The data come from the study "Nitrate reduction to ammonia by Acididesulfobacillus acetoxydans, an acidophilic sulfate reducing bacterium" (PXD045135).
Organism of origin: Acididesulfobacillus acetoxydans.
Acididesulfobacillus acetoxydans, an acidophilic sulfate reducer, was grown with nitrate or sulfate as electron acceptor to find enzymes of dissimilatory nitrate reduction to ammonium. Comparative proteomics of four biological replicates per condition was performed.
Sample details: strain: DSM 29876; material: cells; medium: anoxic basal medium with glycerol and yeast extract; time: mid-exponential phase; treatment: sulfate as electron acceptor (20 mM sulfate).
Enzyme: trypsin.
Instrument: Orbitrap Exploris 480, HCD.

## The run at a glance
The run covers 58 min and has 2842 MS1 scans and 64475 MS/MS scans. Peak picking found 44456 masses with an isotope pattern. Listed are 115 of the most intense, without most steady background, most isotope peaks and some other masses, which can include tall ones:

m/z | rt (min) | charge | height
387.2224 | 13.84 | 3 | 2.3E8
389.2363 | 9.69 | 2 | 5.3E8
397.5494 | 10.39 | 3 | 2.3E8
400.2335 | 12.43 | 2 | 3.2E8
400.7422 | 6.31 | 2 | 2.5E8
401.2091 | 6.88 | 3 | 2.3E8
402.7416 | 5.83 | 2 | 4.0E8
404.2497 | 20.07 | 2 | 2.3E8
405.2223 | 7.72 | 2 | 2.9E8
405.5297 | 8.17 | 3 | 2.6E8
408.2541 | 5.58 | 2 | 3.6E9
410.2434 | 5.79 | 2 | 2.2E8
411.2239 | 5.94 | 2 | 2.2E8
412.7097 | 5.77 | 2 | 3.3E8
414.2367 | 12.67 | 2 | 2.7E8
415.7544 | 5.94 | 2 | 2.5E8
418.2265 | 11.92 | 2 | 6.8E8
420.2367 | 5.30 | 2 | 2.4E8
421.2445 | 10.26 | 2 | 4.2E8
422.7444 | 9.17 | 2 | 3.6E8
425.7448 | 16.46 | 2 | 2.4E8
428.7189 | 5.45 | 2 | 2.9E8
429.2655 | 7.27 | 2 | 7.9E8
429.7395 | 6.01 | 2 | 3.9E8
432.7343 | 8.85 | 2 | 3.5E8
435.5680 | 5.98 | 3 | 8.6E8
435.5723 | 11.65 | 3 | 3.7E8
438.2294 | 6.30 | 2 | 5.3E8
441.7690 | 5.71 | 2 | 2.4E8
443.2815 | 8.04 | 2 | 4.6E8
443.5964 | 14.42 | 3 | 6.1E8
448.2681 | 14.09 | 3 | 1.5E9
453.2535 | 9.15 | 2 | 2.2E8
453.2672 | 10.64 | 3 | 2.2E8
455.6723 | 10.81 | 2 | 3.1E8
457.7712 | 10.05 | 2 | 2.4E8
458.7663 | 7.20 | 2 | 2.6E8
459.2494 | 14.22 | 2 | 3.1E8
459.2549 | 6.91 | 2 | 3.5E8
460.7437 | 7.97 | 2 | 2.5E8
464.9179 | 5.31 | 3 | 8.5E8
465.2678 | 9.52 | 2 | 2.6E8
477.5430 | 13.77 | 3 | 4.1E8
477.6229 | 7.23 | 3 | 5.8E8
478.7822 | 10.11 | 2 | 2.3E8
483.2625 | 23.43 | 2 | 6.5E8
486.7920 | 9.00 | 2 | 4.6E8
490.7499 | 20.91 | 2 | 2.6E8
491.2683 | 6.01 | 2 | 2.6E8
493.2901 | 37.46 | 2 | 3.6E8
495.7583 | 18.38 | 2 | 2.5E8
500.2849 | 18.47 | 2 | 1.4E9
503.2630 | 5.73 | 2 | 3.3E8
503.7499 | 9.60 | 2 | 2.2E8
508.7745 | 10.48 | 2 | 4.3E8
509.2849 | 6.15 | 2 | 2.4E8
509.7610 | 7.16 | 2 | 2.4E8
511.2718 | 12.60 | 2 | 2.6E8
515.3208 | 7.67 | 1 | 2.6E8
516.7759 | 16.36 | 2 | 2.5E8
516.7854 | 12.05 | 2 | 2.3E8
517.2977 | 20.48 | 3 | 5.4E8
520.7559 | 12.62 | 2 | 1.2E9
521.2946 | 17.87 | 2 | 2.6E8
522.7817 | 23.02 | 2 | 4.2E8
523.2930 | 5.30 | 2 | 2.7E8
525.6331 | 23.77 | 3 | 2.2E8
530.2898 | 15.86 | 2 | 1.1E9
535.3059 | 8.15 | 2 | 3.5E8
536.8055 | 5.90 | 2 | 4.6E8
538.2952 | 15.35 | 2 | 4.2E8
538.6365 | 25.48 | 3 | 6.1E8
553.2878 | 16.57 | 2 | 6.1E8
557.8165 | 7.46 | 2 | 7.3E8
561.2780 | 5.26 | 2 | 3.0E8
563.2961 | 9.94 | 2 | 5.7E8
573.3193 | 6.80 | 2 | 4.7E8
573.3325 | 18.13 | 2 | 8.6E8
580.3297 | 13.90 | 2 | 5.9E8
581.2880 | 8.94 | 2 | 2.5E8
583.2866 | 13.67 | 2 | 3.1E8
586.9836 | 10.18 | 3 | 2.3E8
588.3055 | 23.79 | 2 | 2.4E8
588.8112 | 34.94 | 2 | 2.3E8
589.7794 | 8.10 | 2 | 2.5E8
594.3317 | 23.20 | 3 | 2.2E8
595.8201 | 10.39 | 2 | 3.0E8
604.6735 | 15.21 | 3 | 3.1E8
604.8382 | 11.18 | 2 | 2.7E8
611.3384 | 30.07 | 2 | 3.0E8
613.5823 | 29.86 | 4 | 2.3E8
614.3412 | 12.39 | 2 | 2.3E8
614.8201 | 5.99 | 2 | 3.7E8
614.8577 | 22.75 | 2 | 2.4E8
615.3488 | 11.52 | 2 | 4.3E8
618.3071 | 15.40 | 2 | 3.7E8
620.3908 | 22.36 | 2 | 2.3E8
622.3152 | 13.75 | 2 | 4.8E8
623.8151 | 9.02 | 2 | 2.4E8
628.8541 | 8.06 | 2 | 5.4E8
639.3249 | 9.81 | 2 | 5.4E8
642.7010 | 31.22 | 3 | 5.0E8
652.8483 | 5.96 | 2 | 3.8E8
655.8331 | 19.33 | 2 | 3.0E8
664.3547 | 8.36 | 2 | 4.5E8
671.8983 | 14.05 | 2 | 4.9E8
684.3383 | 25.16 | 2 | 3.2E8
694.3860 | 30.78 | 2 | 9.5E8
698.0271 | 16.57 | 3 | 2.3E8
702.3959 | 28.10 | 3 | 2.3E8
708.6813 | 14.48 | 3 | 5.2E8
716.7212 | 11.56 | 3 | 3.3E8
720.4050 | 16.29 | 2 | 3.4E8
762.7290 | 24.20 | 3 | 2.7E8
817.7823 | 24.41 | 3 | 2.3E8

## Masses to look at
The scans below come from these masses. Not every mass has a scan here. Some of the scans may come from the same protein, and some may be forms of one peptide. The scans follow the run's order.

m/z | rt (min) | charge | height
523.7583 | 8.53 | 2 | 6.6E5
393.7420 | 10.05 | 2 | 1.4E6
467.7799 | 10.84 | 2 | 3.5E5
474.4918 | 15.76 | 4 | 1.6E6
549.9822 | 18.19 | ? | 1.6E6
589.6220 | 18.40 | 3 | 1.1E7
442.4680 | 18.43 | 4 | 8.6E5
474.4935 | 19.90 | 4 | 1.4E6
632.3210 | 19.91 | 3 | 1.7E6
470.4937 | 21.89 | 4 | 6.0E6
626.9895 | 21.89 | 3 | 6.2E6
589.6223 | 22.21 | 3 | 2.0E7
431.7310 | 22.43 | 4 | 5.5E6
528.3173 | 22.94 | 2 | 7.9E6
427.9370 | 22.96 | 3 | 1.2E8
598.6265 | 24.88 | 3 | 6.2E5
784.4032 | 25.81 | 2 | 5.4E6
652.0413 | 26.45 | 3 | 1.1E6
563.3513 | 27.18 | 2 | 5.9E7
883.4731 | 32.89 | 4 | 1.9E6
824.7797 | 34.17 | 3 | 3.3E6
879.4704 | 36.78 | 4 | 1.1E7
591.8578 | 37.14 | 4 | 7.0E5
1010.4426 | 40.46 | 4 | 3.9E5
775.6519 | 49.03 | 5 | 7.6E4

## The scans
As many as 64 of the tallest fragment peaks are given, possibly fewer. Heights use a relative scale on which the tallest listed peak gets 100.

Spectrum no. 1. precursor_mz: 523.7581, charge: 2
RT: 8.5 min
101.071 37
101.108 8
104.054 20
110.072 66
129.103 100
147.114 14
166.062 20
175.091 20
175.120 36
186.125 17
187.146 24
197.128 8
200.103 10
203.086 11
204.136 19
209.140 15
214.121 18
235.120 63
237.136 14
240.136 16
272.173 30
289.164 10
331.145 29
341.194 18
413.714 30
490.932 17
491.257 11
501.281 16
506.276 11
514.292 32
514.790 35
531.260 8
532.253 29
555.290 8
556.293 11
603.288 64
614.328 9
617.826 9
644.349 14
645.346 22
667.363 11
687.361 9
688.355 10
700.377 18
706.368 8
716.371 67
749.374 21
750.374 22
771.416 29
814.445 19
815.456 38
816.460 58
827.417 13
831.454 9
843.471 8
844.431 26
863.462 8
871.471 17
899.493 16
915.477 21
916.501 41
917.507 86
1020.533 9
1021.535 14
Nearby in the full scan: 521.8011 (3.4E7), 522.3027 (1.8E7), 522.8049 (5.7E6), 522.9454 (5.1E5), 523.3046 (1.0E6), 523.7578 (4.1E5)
Possible sequences:
1. MAQLANEGGR: very high
Fragment annotation:
175.120: y1+
289.164: y3+
532.253: y5+
603.288: y6+
716.371: y7+
844.431: y8+
915.477: y9+
203.086: b2+
331.145: b3+
827.417: y8-NH3+
413.714: y8-H2O++
175.091: a2+
101.071: immonium Q
104.054: immonium M

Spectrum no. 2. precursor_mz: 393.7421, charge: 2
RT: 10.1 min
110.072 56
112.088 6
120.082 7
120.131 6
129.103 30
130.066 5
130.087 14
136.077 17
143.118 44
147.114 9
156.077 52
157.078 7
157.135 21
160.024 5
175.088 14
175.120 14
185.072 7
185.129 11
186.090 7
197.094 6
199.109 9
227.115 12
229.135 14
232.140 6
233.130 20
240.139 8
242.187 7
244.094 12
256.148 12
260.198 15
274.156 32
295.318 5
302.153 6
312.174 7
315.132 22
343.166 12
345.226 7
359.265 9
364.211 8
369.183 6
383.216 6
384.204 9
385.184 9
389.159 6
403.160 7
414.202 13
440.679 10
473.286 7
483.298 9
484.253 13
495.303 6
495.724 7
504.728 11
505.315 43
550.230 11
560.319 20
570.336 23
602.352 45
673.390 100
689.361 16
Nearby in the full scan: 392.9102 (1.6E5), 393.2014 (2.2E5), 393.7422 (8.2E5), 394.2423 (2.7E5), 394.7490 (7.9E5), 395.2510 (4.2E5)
Possible sequences:
1. IANEVLK: very high
Fragment annotation:
147.114: y1+
260.198: y2+
359.265: y3+
602.352: y5+
673.390: y6+
185.129: b2+
129.103: y1-H2O+
130.087: y1-NH3+
242.187: y2-H2O+
157.135: a2+
315.132: internal ANE
414.202: internal ANEV

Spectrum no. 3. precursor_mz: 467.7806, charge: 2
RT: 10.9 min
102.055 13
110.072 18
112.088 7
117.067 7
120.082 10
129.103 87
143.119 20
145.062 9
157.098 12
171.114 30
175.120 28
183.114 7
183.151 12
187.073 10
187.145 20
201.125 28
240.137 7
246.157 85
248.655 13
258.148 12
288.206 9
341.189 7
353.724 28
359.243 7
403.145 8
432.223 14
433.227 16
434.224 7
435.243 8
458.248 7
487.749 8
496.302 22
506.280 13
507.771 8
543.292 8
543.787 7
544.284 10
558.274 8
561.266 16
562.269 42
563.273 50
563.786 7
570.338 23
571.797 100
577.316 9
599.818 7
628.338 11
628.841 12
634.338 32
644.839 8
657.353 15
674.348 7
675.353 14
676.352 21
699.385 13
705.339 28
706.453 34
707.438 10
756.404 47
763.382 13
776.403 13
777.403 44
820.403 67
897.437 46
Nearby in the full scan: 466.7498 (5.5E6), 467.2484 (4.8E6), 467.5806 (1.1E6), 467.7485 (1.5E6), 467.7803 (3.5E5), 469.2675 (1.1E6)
Possible sequences:
1. EVPIHAIR: high
Fragment annotation:
175.120: y1+
288.206: y2+
359.243: y3+
496.302: y4+
248.655: y4++
353.724: y6++
102.055: a1+
201.125: a2+
110.072: immonium H
112.088: immonium R-NH3
Probable second peptide in the scan: IGEGAAM[Oxidation]IR/2 at m/z 467.25, with b2+ 171.114, y3+ 435.243, y4+ 506.280, y5+ 577.316, y6+ 634.338, y7+ 763.382, y8+ 820.403

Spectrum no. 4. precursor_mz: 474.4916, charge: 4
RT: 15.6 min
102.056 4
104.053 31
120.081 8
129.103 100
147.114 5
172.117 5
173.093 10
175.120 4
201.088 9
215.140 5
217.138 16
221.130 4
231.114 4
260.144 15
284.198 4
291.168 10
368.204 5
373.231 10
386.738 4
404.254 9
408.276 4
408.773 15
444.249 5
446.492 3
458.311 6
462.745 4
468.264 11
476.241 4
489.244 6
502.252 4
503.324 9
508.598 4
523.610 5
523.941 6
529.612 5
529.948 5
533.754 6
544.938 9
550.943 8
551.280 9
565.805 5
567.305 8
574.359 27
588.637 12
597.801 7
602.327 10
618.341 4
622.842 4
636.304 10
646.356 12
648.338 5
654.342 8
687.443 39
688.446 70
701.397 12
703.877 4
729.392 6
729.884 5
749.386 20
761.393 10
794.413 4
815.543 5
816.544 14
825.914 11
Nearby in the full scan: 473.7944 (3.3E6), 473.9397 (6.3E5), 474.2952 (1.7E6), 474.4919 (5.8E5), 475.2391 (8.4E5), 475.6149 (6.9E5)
Possible sequences:
1. MIEDVLKDSEERM[Oxidation]RK: very high
Fragment annotation:
147.114: y1+
368.204: y5++
476.241: y7++
533.754: y8++
597.801: y9++
654.342: y10++
703.877: y11++
761.393: y12++
825.914: y13++
550.943: y13+++
588.637: y14+++
129.103: y1-H2O+
565.805: y9-CH4SO++
729.392: y12-CH4SO++
636.304: b11-H2O++
217.138: a2+
102.056: immonium E
104.053: immonium M
551.280: y13+++ isotope
Probable second peptide in the scan: MKIAVLSGK/2 at m/z 473.79, with b2+ 260.144, y3+ 291.168, b3+ 373.231, y4+ 404.254, y5+ 503.324, y6+ 574.359, y7+ 687.443, y8+ 815.543

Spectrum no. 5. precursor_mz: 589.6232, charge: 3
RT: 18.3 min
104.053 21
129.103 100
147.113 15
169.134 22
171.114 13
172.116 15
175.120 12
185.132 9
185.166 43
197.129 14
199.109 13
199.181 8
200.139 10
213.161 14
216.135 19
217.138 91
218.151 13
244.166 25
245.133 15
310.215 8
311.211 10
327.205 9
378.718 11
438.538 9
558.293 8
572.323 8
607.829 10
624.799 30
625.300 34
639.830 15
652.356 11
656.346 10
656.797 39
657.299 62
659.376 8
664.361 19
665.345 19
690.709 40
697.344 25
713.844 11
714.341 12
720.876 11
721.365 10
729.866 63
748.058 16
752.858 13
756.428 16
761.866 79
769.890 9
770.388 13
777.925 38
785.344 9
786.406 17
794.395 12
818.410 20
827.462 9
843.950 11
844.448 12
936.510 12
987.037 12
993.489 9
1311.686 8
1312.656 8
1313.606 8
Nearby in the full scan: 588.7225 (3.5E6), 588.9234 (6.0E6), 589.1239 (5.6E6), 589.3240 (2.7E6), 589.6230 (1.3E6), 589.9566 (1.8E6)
Against scan 4, the neutral mass is about 128.09 Da lighter. Moved by the same mass, divided by the ion's charge: that scan's y11++ to 639.830 (y10++ here), y12++ to 697.344 (y11++ here), y13++ to 761.866 (y12++ here).
Possible sequences:
1. MIEDVLKDSEERM[Oxidation]R: high
Fragment annotation:
175.120: y1+
639.830: y10++
697.344: y11++
761.866: y12++
818.410: y13++
245.133: b2+
607.829: y10-CH4SO++
665.345: y11-CH4SO++
729.866: y12-CH4SO++
752.858: y12-H2O++
786.406: y13-CH4SO++
217.138: a2+
104.053: immonium M

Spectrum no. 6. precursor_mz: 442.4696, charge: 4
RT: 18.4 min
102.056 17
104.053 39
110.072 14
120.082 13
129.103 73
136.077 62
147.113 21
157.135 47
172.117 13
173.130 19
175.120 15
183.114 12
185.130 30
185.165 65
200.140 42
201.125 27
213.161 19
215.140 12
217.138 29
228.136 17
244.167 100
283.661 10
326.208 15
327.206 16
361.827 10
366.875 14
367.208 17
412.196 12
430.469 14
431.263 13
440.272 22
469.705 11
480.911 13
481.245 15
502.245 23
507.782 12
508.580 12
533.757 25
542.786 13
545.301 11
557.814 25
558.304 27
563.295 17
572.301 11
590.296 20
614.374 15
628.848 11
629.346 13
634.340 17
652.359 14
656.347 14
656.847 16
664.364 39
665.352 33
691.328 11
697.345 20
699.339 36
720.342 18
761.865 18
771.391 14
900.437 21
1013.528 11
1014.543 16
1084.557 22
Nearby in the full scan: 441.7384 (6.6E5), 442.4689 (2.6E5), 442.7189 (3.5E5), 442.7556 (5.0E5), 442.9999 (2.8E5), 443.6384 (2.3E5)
Same neutral mass as scan 5, at another charge and at about the same time. Shared peaks include that scan's y1+, y11++ and y12++.
Possible sequences:
1. MIEDVLKDSEERM[Oxidation]R: high
Fragment annotation:
175.120: y1+
412.196: y6++
469.705: y7++
533.757: y8++
590.296: y9++
697.345: y11++
761.865: y12++
217.138: a2+
102.056: immonium E
104.053: immonium M

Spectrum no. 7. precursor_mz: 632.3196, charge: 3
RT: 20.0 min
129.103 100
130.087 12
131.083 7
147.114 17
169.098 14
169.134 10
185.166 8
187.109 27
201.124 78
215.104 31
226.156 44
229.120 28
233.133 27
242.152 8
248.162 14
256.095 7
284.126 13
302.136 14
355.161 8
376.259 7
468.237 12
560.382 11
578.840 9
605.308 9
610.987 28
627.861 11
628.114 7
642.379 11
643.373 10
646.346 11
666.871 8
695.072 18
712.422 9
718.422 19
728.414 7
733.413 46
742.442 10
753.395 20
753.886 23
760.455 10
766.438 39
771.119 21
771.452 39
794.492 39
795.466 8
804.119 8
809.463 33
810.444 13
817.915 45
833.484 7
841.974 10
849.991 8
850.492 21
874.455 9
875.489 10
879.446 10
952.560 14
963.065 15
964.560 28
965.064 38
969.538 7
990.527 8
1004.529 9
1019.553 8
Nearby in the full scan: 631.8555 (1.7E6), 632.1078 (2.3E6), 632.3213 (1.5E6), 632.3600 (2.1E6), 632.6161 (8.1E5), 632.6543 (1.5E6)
Possible sequences:
1. M[Oxidation]IEDVLKDSEERMRK: high
Fragment annotation:
147.114: y1+
468.237: y7++
646.346: y10++
753.395: y12++
817.915: y13++
874.455: y14++
129.103: y1-H2O+
130.087: y1-NH3+
233.133: a2+
610.987: precursor-CH4SO+++

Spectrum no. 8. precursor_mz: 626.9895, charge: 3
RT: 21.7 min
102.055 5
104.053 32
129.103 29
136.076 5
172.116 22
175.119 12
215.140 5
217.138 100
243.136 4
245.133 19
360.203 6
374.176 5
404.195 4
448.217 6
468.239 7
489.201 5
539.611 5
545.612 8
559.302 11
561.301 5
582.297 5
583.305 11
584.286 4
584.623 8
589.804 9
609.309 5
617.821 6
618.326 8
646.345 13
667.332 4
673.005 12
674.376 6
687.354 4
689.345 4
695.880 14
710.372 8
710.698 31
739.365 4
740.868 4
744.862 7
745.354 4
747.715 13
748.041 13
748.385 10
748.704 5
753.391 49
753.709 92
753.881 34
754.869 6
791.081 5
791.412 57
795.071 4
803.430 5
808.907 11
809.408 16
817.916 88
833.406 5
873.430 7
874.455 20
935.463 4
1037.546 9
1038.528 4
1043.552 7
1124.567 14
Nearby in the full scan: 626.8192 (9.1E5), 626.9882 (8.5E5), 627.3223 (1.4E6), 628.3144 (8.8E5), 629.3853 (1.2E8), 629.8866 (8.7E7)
Against scan 7, this peptide measures about 15.99 Da lighter. Shared peaks include that scan's y7++, y10++, y12++, y13++ and y14++.
Possible sequences:
1. MIEDVLKDSEERMRK: very high
Fragment annotation:
360.203: y5++
935.463: y7+
468.239: y7++
589.804: y9++
646.345: y10++
695.880: y11++
753.391: y12++
817.916: y13++
545.612: y13+++
874.455: y14++
583.305: y14+++
245.133: b2+
374.176: b3+
489.201: b4+
129.103: y1-H2O+
808.907: y13-H2O++
809.408: y13-NH3++
217.138: a2+
215.140: internal IE-CO
243.136: internal IE
102.055: immonium E
104.053: immonium M
Probable second peptide in the scan: KSSFELLSEGR/2 at m/z 626.83, with y1+ 175.119, y4+ 448.217, y5+ 561.301, y7+ 803.430, y10+ 1124.567

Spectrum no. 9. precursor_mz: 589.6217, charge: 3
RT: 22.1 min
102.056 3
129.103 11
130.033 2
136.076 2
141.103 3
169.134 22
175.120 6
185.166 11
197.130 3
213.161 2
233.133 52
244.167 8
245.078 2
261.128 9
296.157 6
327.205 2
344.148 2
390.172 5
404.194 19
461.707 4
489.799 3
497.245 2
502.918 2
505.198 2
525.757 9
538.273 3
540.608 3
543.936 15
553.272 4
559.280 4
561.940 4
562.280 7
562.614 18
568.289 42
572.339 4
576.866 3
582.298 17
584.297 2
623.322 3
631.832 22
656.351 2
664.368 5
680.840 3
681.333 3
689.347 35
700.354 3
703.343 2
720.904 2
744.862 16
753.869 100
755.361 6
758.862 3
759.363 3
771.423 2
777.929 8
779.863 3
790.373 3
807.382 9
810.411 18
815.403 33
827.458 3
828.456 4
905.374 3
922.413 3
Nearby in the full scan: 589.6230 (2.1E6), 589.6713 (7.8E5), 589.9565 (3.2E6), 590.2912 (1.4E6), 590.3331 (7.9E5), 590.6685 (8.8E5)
Against scan 7, the neutral mass is about 128.09 Da lighter. Shifted by that mass, divided by the ion's charge: scan 7's y7++ to 404.194 (y6++ here), y10++ to 582.298 (y9++ here), y12++ to 689.347 (y11++ here), y13++ to 753.869 (y12++ here), y14++ to 810.411 (y13++ here).
Possible sequences:
1. M[Oxidation]IEDVLKDSEERMR: very high
Fragment annotation:
175.120: y1+
296.157: y4++
807.382: y6+
404.194: y6++
922.413: y7+
461.707: y7++
525.757: y8++
582.298: y9++
631.832: y10++
689.347: y11++
753.869: y12++
502.918: y12+++
810.411: y13++
540.608: y13+++
261.128: b2+
390.172: b3+
505.198: b4+
623.322: y10-NH3++
680.840: y11-NH3++
744.862: y12-H2O++
197.130: b2-CH4SO+
233.133: a2+
568.289: precursor-CH4SO+++
185.166: internal VL-CO
213.161: internal VL
245.078: internal ED
344.148: internal EDV
102.056: immonium E

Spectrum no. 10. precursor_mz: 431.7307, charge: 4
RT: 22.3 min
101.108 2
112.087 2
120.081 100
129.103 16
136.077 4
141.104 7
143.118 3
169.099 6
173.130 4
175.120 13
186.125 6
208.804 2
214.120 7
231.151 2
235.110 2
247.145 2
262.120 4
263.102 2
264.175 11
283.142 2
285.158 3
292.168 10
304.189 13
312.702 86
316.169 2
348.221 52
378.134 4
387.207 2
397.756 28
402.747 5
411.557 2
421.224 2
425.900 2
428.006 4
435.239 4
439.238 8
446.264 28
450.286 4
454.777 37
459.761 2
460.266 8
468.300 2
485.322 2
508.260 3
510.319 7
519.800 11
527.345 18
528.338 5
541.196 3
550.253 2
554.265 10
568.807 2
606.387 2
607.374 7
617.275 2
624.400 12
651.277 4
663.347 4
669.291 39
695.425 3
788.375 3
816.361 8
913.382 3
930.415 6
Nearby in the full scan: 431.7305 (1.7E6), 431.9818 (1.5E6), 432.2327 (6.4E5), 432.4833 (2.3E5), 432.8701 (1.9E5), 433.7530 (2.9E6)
Possible sequences:
1. KYFDDFNVAPPVRR: very high
Fragment annotation:
175.120: y1+
527.345: y4+
264.175: y4++
624.400: y5+
312.702: y5++
208.804: y5+++
348.221: y6++
397.756: y7++
454.777: y8++
292.168: b2+
439.238: b3+
554.265: b4+
669.291: b5+
816.361: b6+
510.319: y4-NH3+
607.374: y5-NH3+
304.189: y5-NH3++
446.264: y8-NH3++
519.800: y9-NH3++
421.224: b3-H2O+
651.277: b5-H2O+
913.382: b7-NH3+
101.108: a1+
141.104: internal AP-CO
169.099: internal AP
186.125: internal NV-CO
214.120: internal NV
235.110: internal FD-CO
262.120: internal FN
263.102: internal FD
285.158: internal NVA
378.134: internal FDD
450.286: internal PPVR
541.196: internal YFDD
112.087: immonium R-NH3
120.081: immonium F
136.077: immonium Y

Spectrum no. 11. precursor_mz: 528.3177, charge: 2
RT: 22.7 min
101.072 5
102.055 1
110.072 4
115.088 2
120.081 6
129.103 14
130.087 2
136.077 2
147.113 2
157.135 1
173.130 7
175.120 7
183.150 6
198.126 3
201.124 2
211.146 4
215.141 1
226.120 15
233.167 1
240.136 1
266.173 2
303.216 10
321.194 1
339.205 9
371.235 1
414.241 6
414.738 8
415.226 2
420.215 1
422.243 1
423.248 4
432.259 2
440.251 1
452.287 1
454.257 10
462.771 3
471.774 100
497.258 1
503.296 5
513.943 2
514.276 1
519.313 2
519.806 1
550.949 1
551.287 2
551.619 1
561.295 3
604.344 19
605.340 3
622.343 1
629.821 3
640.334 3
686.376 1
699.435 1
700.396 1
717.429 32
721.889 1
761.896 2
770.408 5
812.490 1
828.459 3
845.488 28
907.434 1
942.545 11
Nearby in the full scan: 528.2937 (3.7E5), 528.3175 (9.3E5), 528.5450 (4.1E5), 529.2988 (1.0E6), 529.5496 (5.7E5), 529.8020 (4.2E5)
Possible sequences:
1. IPQLTAEKR: very high
Fragment annotation:
175.120: y1+
303.216: y2+
432.259: y3+
503.296: y4+
604.344: y5+
717.429: y6+
845.488: y7+
423.248: y7++
942.545: y8+
471.774: y8++
211.146: b2+
339.205: b3+
452.287: b4+
700.396: y6-NH3+
828.459: y7-NH3+
414.738: y7-NH3++
462.771: y8-H2O++
321.194: b3-H2O+
183.150: a2+
519.313: precursor-H2O++
519.806: precursor-NH3++
198.126: internal PQ-CO
215.141: internal LT
226.120: internal PQ
440.251: internal PQLT
640.334: internal PQLTAE
101.072: immonium Q
102.055: immonium E

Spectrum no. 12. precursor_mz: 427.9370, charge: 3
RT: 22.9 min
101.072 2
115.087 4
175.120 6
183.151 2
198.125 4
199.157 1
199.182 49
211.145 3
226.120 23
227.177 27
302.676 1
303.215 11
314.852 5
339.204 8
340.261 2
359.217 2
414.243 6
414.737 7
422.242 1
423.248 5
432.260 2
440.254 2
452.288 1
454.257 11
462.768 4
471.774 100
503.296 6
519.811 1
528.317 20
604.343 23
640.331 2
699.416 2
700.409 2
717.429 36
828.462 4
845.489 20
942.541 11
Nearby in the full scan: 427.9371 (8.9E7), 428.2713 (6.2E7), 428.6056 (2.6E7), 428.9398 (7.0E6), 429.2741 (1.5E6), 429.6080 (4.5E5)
Relative to scan 11, this peptide measures about 226.17 Da heavier. The two peak together, so the shorter may have broken off the longer in the ion source. The peaks in common include that scan's y3+, y4+, y5+, y6+, y7+, y7++, y8+ and y8++.
Possible sequences:
1. LIIPQLTAEKR: very high
Fragment annotation:
175.120: y1+
303.215: y2+
432.260: y3+
503.296: y4+
604.343: y5+
302.676: y5++
717.429: y6+
359.217: y6++
845.489: y7+
423.248: y7++
942.541: y8+
471.774: y8++
314.852: y8+++
528.317: y9++
227.177: b2+
340.261: b3+
414.243: y3-H2O+
699.416: y6-H2O+
700.409: y6-NH3+
828.462: y7-NH3+
414.737: y7-NH3++
462.768: y8-H2O++
199.182: a2+
183.151: internal IP-CO
198.125: internal PQ-CO
211.145: internal IP
226.120: internal PQ
339.204: internal IPQ
440.254: internal PQLT
452.288: internal IIPQ
640.331: internal PQLTAE
101.072: immonium Q

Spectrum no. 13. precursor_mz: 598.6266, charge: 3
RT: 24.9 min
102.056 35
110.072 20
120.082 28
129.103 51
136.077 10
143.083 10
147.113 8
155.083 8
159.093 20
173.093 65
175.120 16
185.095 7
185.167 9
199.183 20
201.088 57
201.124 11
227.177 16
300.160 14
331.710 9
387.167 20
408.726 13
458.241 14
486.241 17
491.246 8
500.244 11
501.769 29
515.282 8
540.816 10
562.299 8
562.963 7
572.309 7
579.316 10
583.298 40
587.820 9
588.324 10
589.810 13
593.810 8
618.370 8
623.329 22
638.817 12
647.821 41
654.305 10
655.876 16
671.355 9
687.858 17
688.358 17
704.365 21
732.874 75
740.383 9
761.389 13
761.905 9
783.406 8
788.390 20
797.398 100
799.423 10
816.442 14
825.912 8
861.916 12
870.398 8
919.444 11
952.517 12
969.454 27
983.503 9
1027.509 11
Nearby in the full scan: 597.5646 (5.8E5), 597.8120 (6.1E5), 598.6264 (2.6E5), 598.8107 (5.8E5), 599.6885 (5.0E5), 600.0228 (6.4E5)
Possible sequences:
1. AEEGLEYWGGNLSGRR: very high
Fragment annotation:
175.120: y1+
816.442: y8+
408.726: y8++
501.769: y9++
583.298: y10++
647.821: y11++
704.365: y12++
732.874: y13++
797.398: y14++
861.916: y15++
201.088: b2+
500.244: b5+
799.423: y8-NH3+
638.817: y11-H2O++
788.390: y14-H2O++
173.093: a2+
201.124: internal LS
102.056: immonium E
136.077: immonium Y
159.093: immonium W

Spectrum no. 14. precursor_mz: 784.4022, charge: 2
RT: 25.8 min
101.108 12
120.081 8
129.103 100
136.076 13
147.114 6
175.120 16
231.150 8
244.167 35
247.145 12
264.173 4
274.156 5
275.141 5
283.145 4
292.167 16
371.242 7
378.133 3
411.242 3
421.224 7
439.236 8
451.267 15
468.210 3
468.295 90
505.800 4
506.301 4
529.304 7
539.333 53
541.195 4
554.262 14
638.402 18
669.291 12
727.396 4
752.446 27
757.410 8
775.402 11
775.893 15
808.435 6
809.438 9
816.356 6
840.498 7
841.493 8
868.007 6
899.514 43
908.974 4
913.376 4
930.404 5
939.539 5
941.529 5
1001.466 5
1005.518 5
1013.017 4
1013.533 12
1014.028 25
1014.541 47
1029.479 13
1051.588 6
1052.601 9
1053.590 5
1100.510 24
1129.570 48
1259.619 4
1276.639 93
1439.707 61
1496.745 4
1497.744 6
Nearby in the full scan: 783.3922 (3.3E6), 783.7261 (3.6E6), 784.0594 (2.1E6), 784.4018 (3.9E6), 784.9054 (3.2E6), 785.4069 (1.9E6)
Against scan 10, the neutral mass is about 156.10 Da lighter. Recurring here: that scan's b2+, b3+, b4+, b5+, b6+ and y1+. Shifted by that mass: that scan's y4+ to 371.242 (y3+ here), y5+ to 468.295 (y4+ here).
Possible sequences:
1. KYFDDFNVAPPVR: very high
Fragment annotation:
175.120: y1+
371.242: y3+
468.295: y4+
539.333: y5+
638.402: y6+
752.446: y7+
899.514: y8+
1014.541: y9+
1129.570: y10+
1276.639: y11+
1439.707: y12+
292.167: b2+
439.236: b3+
554.262: b4+
669.291: b5+
816.356: b6+
930.404: b7+
1029.479: b8+
1100.510: b9+
451.267: y4-NH3+
1259.619: y11-NH3+
274.156: b2-H2O+
275.141: b2-NH3+
421.224: b3-H2O+
913.376: b7-NH3+
101.108: a1+
264.173: a2+
411.242: a3+
775.402: precursor-H2O++
775.893: precursor-NH3++
378.133: internal FDD
541.195: internal YFDD
120.081: immonium F
136.076: immonium Y

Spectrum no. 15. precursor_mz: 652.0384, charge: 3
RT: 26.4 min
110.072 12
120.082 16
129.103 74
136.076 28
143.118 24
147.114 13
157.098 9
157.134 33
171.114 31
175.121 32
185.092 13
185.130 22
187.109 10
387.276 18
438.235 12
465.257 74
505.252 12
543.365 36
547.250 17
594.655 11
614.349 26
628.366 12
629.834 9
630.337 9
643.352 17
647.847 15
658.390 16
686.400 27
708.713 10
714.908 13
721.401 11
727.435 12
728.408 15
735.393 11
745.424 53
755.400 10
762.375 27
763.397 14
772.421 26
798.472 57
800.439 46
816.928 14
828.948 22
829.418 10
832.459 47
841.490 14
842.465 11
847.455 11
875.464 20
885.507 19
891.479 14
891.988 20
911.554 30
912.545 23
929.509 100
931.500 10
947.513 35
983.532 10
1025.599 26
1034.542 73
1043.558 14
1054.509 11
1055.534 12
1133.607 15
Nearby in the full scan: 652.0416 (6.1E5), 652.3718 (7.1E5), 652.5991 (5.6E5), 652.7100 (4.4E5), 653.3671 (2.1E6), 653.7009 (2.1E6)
Possible sequences:
1. AILKSDLGLNPSSDGVVIR: very high
Fragment annotation:
175.121: y1+
387.276: y3+
543.365: y5+
658.390: y6+
745.424: y7+
832.459: y8+
929.509: y9+
465.257: y9++
1043.558: y10+
721.401: y14++
828.948: y16++
885.507: y17++
185.130: b2+
628.366: b6+
798.472: b8+
911.554: b9+
1025.599: b10+
728.408: y7-NH3+
157.134: a2+
129.103: internal GV-CO
143.118: internal LG-CO
157.098: internal GV
171.114: internal LG
185.092: internal PS

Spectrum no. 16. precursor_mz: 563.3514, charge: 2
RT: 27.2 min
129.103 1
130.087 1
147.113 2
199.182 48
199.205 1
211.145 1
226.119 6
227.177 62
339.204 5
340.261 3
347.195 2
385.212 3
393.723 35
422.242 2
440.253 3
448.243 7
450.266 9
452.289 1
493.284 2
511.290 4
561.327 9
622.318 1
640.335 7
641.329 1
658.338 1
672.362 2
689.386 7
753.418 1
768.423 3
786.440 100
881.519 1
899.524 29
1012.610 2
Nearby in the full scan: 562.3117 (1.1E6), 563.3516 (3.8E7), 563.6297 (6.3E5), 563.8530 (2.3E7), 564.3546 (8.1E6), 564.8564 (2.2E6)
Compared with scan 12, the neutral mass is about 156.10 Da lighter. Recurring here: that scan's b2+ and b3+. Shifted by that mass: that scan's y2+ to 147.113 (y1+ here), y4+ to 347.195 (y3+ here), y5+ to 448.243 (y4+ here), y6+ to 561.327 (y5+ here), y7+ to 689.386 (y6+ here).
Possible sequences:
1. LIIPQLTAEK: very high
Fragment annotation:
147.113: y1+
347.195: y3+
448.243: y4+
561.327: y5+
689.386: y6+
786.440: y7+
393.723: y7++
899.524: y8+
450.266: y8++
1012.610: y9+
227.177: b2+
340.261: b3+
129.103: y1-H2O+
130.087: y1-NH3+
672.362: y6-NH3+
768.423: y7-H2O+
385.212: y7-NH3++
881.519: y8-H2O+
199.182: a2+
211.145: internal IP
226.119: internal PQ
339.204: internal IPQ
440.253: internal PQLT
452.289: internal IIPQ
511.290: internal PQLTA
640.335: internal PQLTAE

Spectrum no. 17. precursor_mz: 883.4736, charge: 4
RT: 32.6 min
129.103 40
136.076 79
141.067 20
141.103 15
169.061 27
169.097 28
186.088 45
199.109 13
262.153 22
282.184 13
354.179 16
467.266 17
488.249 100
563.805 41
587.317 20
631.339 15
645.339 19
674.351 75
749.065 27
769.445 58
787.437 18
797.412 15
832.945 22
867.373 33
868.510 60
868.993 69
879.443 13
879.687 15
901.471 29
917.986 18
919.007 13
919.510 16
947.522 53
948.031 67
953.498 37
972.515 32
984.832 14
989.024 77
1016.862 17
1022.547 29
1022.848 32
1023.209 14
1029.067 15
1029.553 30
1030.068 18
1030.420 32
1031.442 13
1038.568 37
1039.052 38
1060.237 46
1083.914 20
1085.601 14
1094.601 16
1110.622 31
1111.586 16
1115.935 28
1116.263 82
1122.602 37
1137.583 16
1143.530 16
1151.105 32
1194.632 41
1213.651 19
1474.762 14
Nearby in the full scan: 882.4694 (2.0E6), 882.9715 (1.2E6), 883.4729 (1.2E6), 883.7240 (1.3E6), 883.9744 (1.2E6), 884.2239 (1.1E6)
Possible sequences:
1. ANPALLDRVM[Oxidation]VDYYGTPTPVKQLANLSVPESR: very high
Fragment annotation:
262.153: y2+
488.249: y4+
587.317: y5+
674.351: y6+
787.437: y7+
901.471: y8+
972.515: y9+
1085.601: y10+
1213.651: y11+
769.445: y14++
919.007: y17++
947.522: y18++
1029.067: y19++
1115.935: y30+++
186.088: b2+
354.179: b4+
467.266: b5+
1474.762: b13+
169.061: b2-NH3+
1151.105: b21-NH3++
282.184: internal PAL
136.076: immonium Y
919.510: y17++ isotope
948.031: y18++ isotope
1116.263: y30+++ isotope

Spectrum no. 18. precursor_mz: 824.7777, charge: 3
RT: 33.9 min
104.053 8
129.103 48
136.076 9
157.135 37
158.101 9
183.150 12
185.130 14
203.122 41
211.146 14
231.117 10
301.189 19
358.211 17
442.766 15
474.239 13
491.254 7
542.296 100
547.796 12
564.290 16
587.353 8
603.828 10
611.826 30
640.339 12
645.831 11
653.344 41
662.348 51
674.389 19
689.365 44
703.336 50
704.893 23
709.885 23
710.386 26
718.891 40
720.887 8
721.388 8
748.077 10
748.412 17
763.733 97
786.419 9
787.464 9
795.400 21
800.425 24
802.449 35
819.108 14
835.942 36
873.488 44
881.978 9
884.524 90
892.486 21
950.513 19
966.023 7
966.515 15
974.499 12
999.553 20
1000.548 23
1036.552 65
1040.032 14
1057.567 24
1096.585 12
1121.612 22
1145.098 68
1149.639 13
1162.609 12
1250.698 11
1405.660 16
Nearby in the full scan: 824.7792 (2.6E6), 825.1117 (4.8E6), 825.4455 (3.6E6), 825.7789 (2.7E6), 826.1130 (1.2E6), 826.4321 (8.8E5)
Possible sequences:
1. MVKDVHRDLQTIYALFPSGPGK: very high
Fragment annotation:
301.189: y3+
358.211: y4+
542.296: y6+
689.365: y7+
802.449: y8+
873.488: y9+
1036.552: y10+
1149.639: y11+
881.978: y16++
950.513: y17++
1057.567: y19++
1121.612: y20++
748.077: y20+++
231.117: b2+
474.239: b4+
491.254: b8++
547.796: b9++
611.826: b10++
662.348: b11++
718.891: b12++
800.425: b13++
835.942: b14++
892.486: b15++
966.023: b16++
129.103: y1-H2O+
653.344: b11-H2O++
709.885: b12-H2O++
203.122: a2+
819.108: precursor-NH3+++
157.135: internal AL-CO
185.130: internal AL
104.053: immonium M
136.076: immonium Y
710.386: b12-H2O++ isotope
748.412: y20+++ isotope

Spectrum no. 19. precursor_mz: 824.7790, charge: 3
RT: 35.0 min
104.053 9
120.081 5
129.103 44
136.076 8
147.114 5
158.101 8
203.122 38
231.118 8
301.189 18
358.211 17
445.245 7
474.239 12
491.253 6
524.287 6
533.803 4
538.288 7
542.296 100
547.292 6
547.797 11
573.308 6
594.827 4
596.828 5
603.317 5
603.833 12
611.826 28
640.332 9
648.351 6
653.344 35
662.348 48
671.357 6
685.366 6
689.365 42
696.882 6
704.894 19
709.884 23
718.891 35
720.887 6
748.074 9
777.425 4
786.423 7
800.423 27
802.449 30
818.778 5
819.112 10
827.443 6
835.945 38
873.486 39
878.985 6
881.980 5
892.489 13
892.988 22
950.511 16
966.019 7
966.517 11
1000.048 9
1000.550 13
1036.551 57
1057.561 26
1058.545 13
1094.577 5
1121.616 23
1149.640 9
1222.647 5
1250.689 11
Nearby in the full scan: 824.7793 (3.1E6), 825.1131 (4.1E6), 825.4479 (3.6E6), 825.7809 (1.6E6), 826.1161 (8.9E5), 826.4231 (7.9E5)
The same precursor as scan 18. Shared peaks include scan 18's y9+, y10+, y11+, y16++, y17++, y19++, y20++ and y20+++.
Possible sequences:
1. MVKDVHRDLQTIYALFPSGPGK: very high
Fragment annotation:
147.114: y1+
301.189: y3+
358.211: y4+
445.245: y5+
542.296: y6+
689.365: y7+
802.449: y8+
873.486: y9+
1036.551: y10+
1149.640: y11+
1250.689: y12+
881.980: y16++
950.511: y17++
1000.048: y18++
1057.561: y19++
1121.616: y20++
748.074: y20+++
231.118: b2+
474.239: b4+
573.308: b5+
491.253: b8++
1094.577: b9+
547.797: b9++
1222.647: b10+
611.826: b10++
662.348: b11++
718.891: b12++
800.423: b13++
835.945: b14++
892.489: b15++
966.019: b16++
129.103: y1-H2O+
524.287: y6-H2O+
671.357: y7-H2O+
603.317: b10-NH3++
653.344: b11-H2O++
709.884: b12-H2O++
203.122: a2+
818.778: precursor-H2O+++
819.112: precursor-NH3+++
104.053: immonium M
120.081: immonium F
136.076: immonium Y
892.988: b15++ isotope
966.517: b16++ isotope
1000.550: y18++ isotope

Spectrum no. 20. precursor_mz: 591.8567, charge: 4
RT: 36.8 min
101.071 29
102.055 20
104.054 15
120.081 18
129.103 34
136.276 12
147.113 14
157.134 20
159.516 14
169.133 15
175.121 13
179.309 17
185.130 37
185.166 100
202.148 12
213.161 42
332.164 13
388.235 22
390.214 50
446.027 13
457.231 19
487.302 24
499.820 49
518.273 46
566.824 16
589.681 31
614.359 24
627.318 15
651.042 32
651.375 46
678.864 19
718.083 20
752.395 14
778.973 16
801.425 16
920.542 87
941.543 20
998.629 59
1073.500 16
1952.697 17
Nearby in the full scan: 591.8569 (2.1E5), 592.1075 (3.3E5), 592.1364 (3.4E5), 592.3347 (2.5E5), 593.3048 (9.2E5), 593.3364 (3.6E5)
Possible sequences:
1. VLAIQPWDKTTLPSIEKAILK: high
Fragment annotation:
147.113: y1+
998.629: y9+
499.820: y9++
778.973: y14++
920.542: y16++
718.083: y19+++
213.161: b2+
129.103: y1-H2O+
185.166: a2+
101.071: immonium Q
102.055: immonium E

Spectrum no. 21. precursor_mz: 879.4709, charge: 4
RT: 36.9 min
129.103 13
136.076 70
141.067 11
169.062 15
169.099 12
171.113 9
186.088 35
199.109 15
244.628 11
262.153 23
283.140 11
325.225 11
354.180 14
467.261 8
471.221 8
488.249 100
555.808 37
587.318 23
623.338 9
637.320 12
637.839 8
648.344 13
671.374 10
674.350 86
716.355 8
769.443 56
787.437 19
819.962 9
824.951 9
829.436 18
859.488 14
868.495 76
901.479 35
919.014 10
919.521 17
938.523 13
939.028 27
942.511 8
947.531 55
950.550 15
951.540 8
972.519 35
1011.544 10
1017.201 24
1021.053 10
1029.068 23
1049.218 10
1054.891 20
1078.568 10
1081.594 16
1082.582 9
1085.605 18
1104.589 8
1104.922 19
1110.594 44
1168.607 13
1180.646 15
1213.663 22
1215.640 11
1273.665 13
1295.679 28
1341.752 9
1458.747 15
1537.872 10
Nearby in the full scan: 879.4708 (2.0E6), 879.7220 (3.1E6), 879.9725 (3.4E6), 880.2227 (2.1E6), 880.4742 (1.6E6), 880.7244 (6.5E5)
Compared with scan 17, the neutral mass is about 16.01 Da lighter. The peaks in common include scan 17's y8+, y9+, y10+, y11+, y14++, y17++, y18++ and y19++. Shifted by that mass: scan 17's b13+ to 1458.747.
Possible sequences:
1. ANPALLDRVMVDYYGTPTPVKQLANLSVPESR: very high
Fragment annotation:
262.153: y2+
488.249: y4+
244.628: y4++
587.318: y5+
674.350: y6+
787.437: y7+
901.479: y8+
972.519: y9+
1085.605: y10+
1213.663: y11+
1341.752: y12+
671.374: y12++
1537.872: y14+
769.443: y14++
819.962: y15++
868.495: y16++
919.014: y17++
947.531: y18++
1029.068: y19++
1110.594: y20++
186.088: b2+
283.140: b3+
354.180: b4+
467.261: b5+
950.550: b9+
1081.594: b10+
1180.646: b11+
1295.679: b12+
648.344: b12++
1458.747: b13+
1215.640: b22++
471.221: y4-NH3+
859.488: y16-H2O++
938.523: y18-H2O++
939.028: y18-NH3++
169.062: b2-NH3+
1078.568: b20-H2O++
169.099: internal PA
171.113: internal TP-CO
199.109: internal TP
325.225: internal PVK
136.076: immonium Y
919.521: y17++ isotope

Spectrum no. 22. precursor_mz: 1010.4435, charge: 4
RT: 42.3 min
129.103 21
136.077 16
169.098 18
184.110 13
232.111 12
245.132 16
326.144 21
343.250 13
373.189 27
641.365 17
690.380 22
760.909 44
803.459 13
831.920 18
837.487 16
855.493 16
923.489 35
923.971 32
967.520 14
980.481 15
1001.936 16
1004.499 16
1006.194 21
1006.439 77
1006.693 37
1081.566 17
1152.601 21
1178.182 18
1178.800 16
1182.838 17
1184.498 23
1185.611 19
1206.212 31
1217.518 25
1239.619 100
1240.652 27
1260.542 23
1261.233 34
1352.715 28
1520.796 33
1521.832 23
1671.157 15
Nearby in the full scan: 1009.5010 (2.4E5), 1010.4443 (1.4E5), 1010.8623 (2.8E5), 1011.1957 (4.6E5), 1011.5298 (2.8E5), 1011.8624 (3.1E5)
Possible sequences: unknown
Several fragments fit a peptide of similar m/z: GGKVDALTITDNPGGNPAISADYLGMEILK/3 at m/z 1010.86, with b7+ 641.365, b9+ 855.493, y9+ 1081.566, y10+ 1152.601, b12+ 1185.611, y12+ 1352.715, y14+ 1520.796

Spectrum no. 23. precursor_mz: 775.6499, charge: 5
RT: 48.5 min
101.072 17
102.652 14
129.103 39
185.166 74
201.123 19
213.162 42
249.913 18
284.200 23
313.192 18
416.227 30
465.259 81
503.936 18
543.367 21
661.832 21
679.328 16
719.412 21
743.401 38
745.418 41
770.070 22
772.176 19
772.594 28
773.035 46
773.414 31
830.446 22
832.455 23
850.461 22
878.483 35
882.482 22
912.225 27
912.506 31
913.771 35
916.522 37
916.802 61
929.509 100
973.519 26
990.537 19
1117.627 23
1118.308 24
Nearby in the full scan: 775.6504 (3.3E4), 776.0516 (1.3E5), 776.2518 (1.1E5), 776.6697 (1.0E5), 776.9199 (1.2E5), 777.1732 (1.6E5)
Against scan 15, the neutral mass is about 1920.12 Da heavier. The peaks in common include scan 15's y5+, y7+, y8+, y9+ and y9++.
Possible sequences:
1. VLAIQPWDKTTLPSIEKAILKSDLGLNPSSDGVVIR: low
Fragment annotation:
543.367: y5+
745.418: y7+
832.455: y8+
929.509: y9+
465.259: y9++
213.162: b2+
284.200: b3+
185.166: a2+
101.072: immonium Q

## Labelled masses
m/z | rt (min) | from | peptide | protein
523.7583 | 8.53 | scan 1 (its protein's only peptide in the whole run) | MAQLANEGGR | Quaternary amine transport ATP-binding protein (A0A8S0X7M8) (rests on one peptide)
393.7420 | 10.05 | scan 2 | IANEVLK | dapB
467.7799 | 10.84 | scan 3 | EVPIHAIR | dapB
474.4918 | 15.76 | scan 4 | MIEDVLKDSEERM[Oxidation]RK | frr
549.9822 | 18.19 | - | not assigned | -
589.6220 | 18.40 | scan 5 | MIEDVLKDSEERM[Oxidation]R | frr
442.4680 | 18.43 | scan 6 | MIEDVLKDSEERM[Oxidation]R | frr
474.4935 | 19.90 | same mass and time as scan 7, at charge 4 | M[Oxidation]IEDVLKDSEERMRK | frr
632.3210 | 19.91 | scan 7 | M[Oxidation]IEDVLKDSEERMRK | frr
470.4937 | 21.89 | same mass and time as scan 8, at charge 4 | MIEDVLKDSEERMRK | frr
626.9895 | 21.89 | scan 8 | MIEDVLKDSEERMRK | frr
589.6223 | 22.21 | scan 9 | M[Oxidation]IEDVLKDSEERMR | frr
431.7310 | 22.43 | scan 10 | KYFDDFNVAPPVRR | DsrC-like domain (A0A8S0W1W2)
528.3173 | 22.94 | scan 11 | IPQLTAEKR | frr
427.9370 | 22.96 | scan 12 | LIIPQLTAEKR | frr
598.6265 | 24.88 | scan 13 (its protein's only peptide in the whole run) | AEEGLEYWGGNLSGRR | carA (rests on one peptide)
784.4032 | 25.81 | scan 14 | KYFDDFNVAPPVR | DsrC-like domain (A0A8S0W1W2)
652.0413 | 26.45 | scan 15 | AILKSDLGLNPSSDGVVIR | frr
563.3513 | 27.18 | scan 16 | LIIPQLTAEK | frr
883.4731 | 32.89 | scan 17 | ANPALLDRVM[Oxidation]VDYYGTPTPVKQLANLSVPESR | frr
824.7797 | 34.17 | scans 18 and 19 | MVKDVHRDLQTIYALFPSGPGK | DsrC-like domain (A0A8S0W1W2)
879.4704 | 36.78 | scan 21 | ANPALLDRVMVDYYGTPTPVKQLANLSVPESR | frr
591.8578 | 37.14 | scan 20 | VLAIQPWDKTTLPSIEKAILK | frr
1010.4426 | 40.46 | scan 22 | not assigned | -
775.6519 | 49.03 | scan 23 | VLAIQPWDKTTLPSIEKAILKSDLGLNPSSDGVVIR (uncertain) | frr, if the peptide is right

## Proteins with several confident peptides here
- Scans 2 and 3: 2 peptides of 4-hydroxy-tetrahydrodipicolinate reductase (dapB, A0A8S0XA38). These scans cover residues 174-180 and 196-203 of its 295 residues.
- Scans 4, 5, 6, 7, 8, 9, 11, 12, 15, 16, 17, 20 and 21: 8 peptides of Ribosome-recycling factor (frr, A0A8S0WHA8). These scans cover residues 1-15 and 32-110 of its 185 residues. Scan 23 may belong here too.
- Scans 10, 14, 18 and 19: 3 peptides of DsrC-like domain (DEACI_0677, A0A8S0W1W2). These scans cover residues 54-89 of its 104 residues.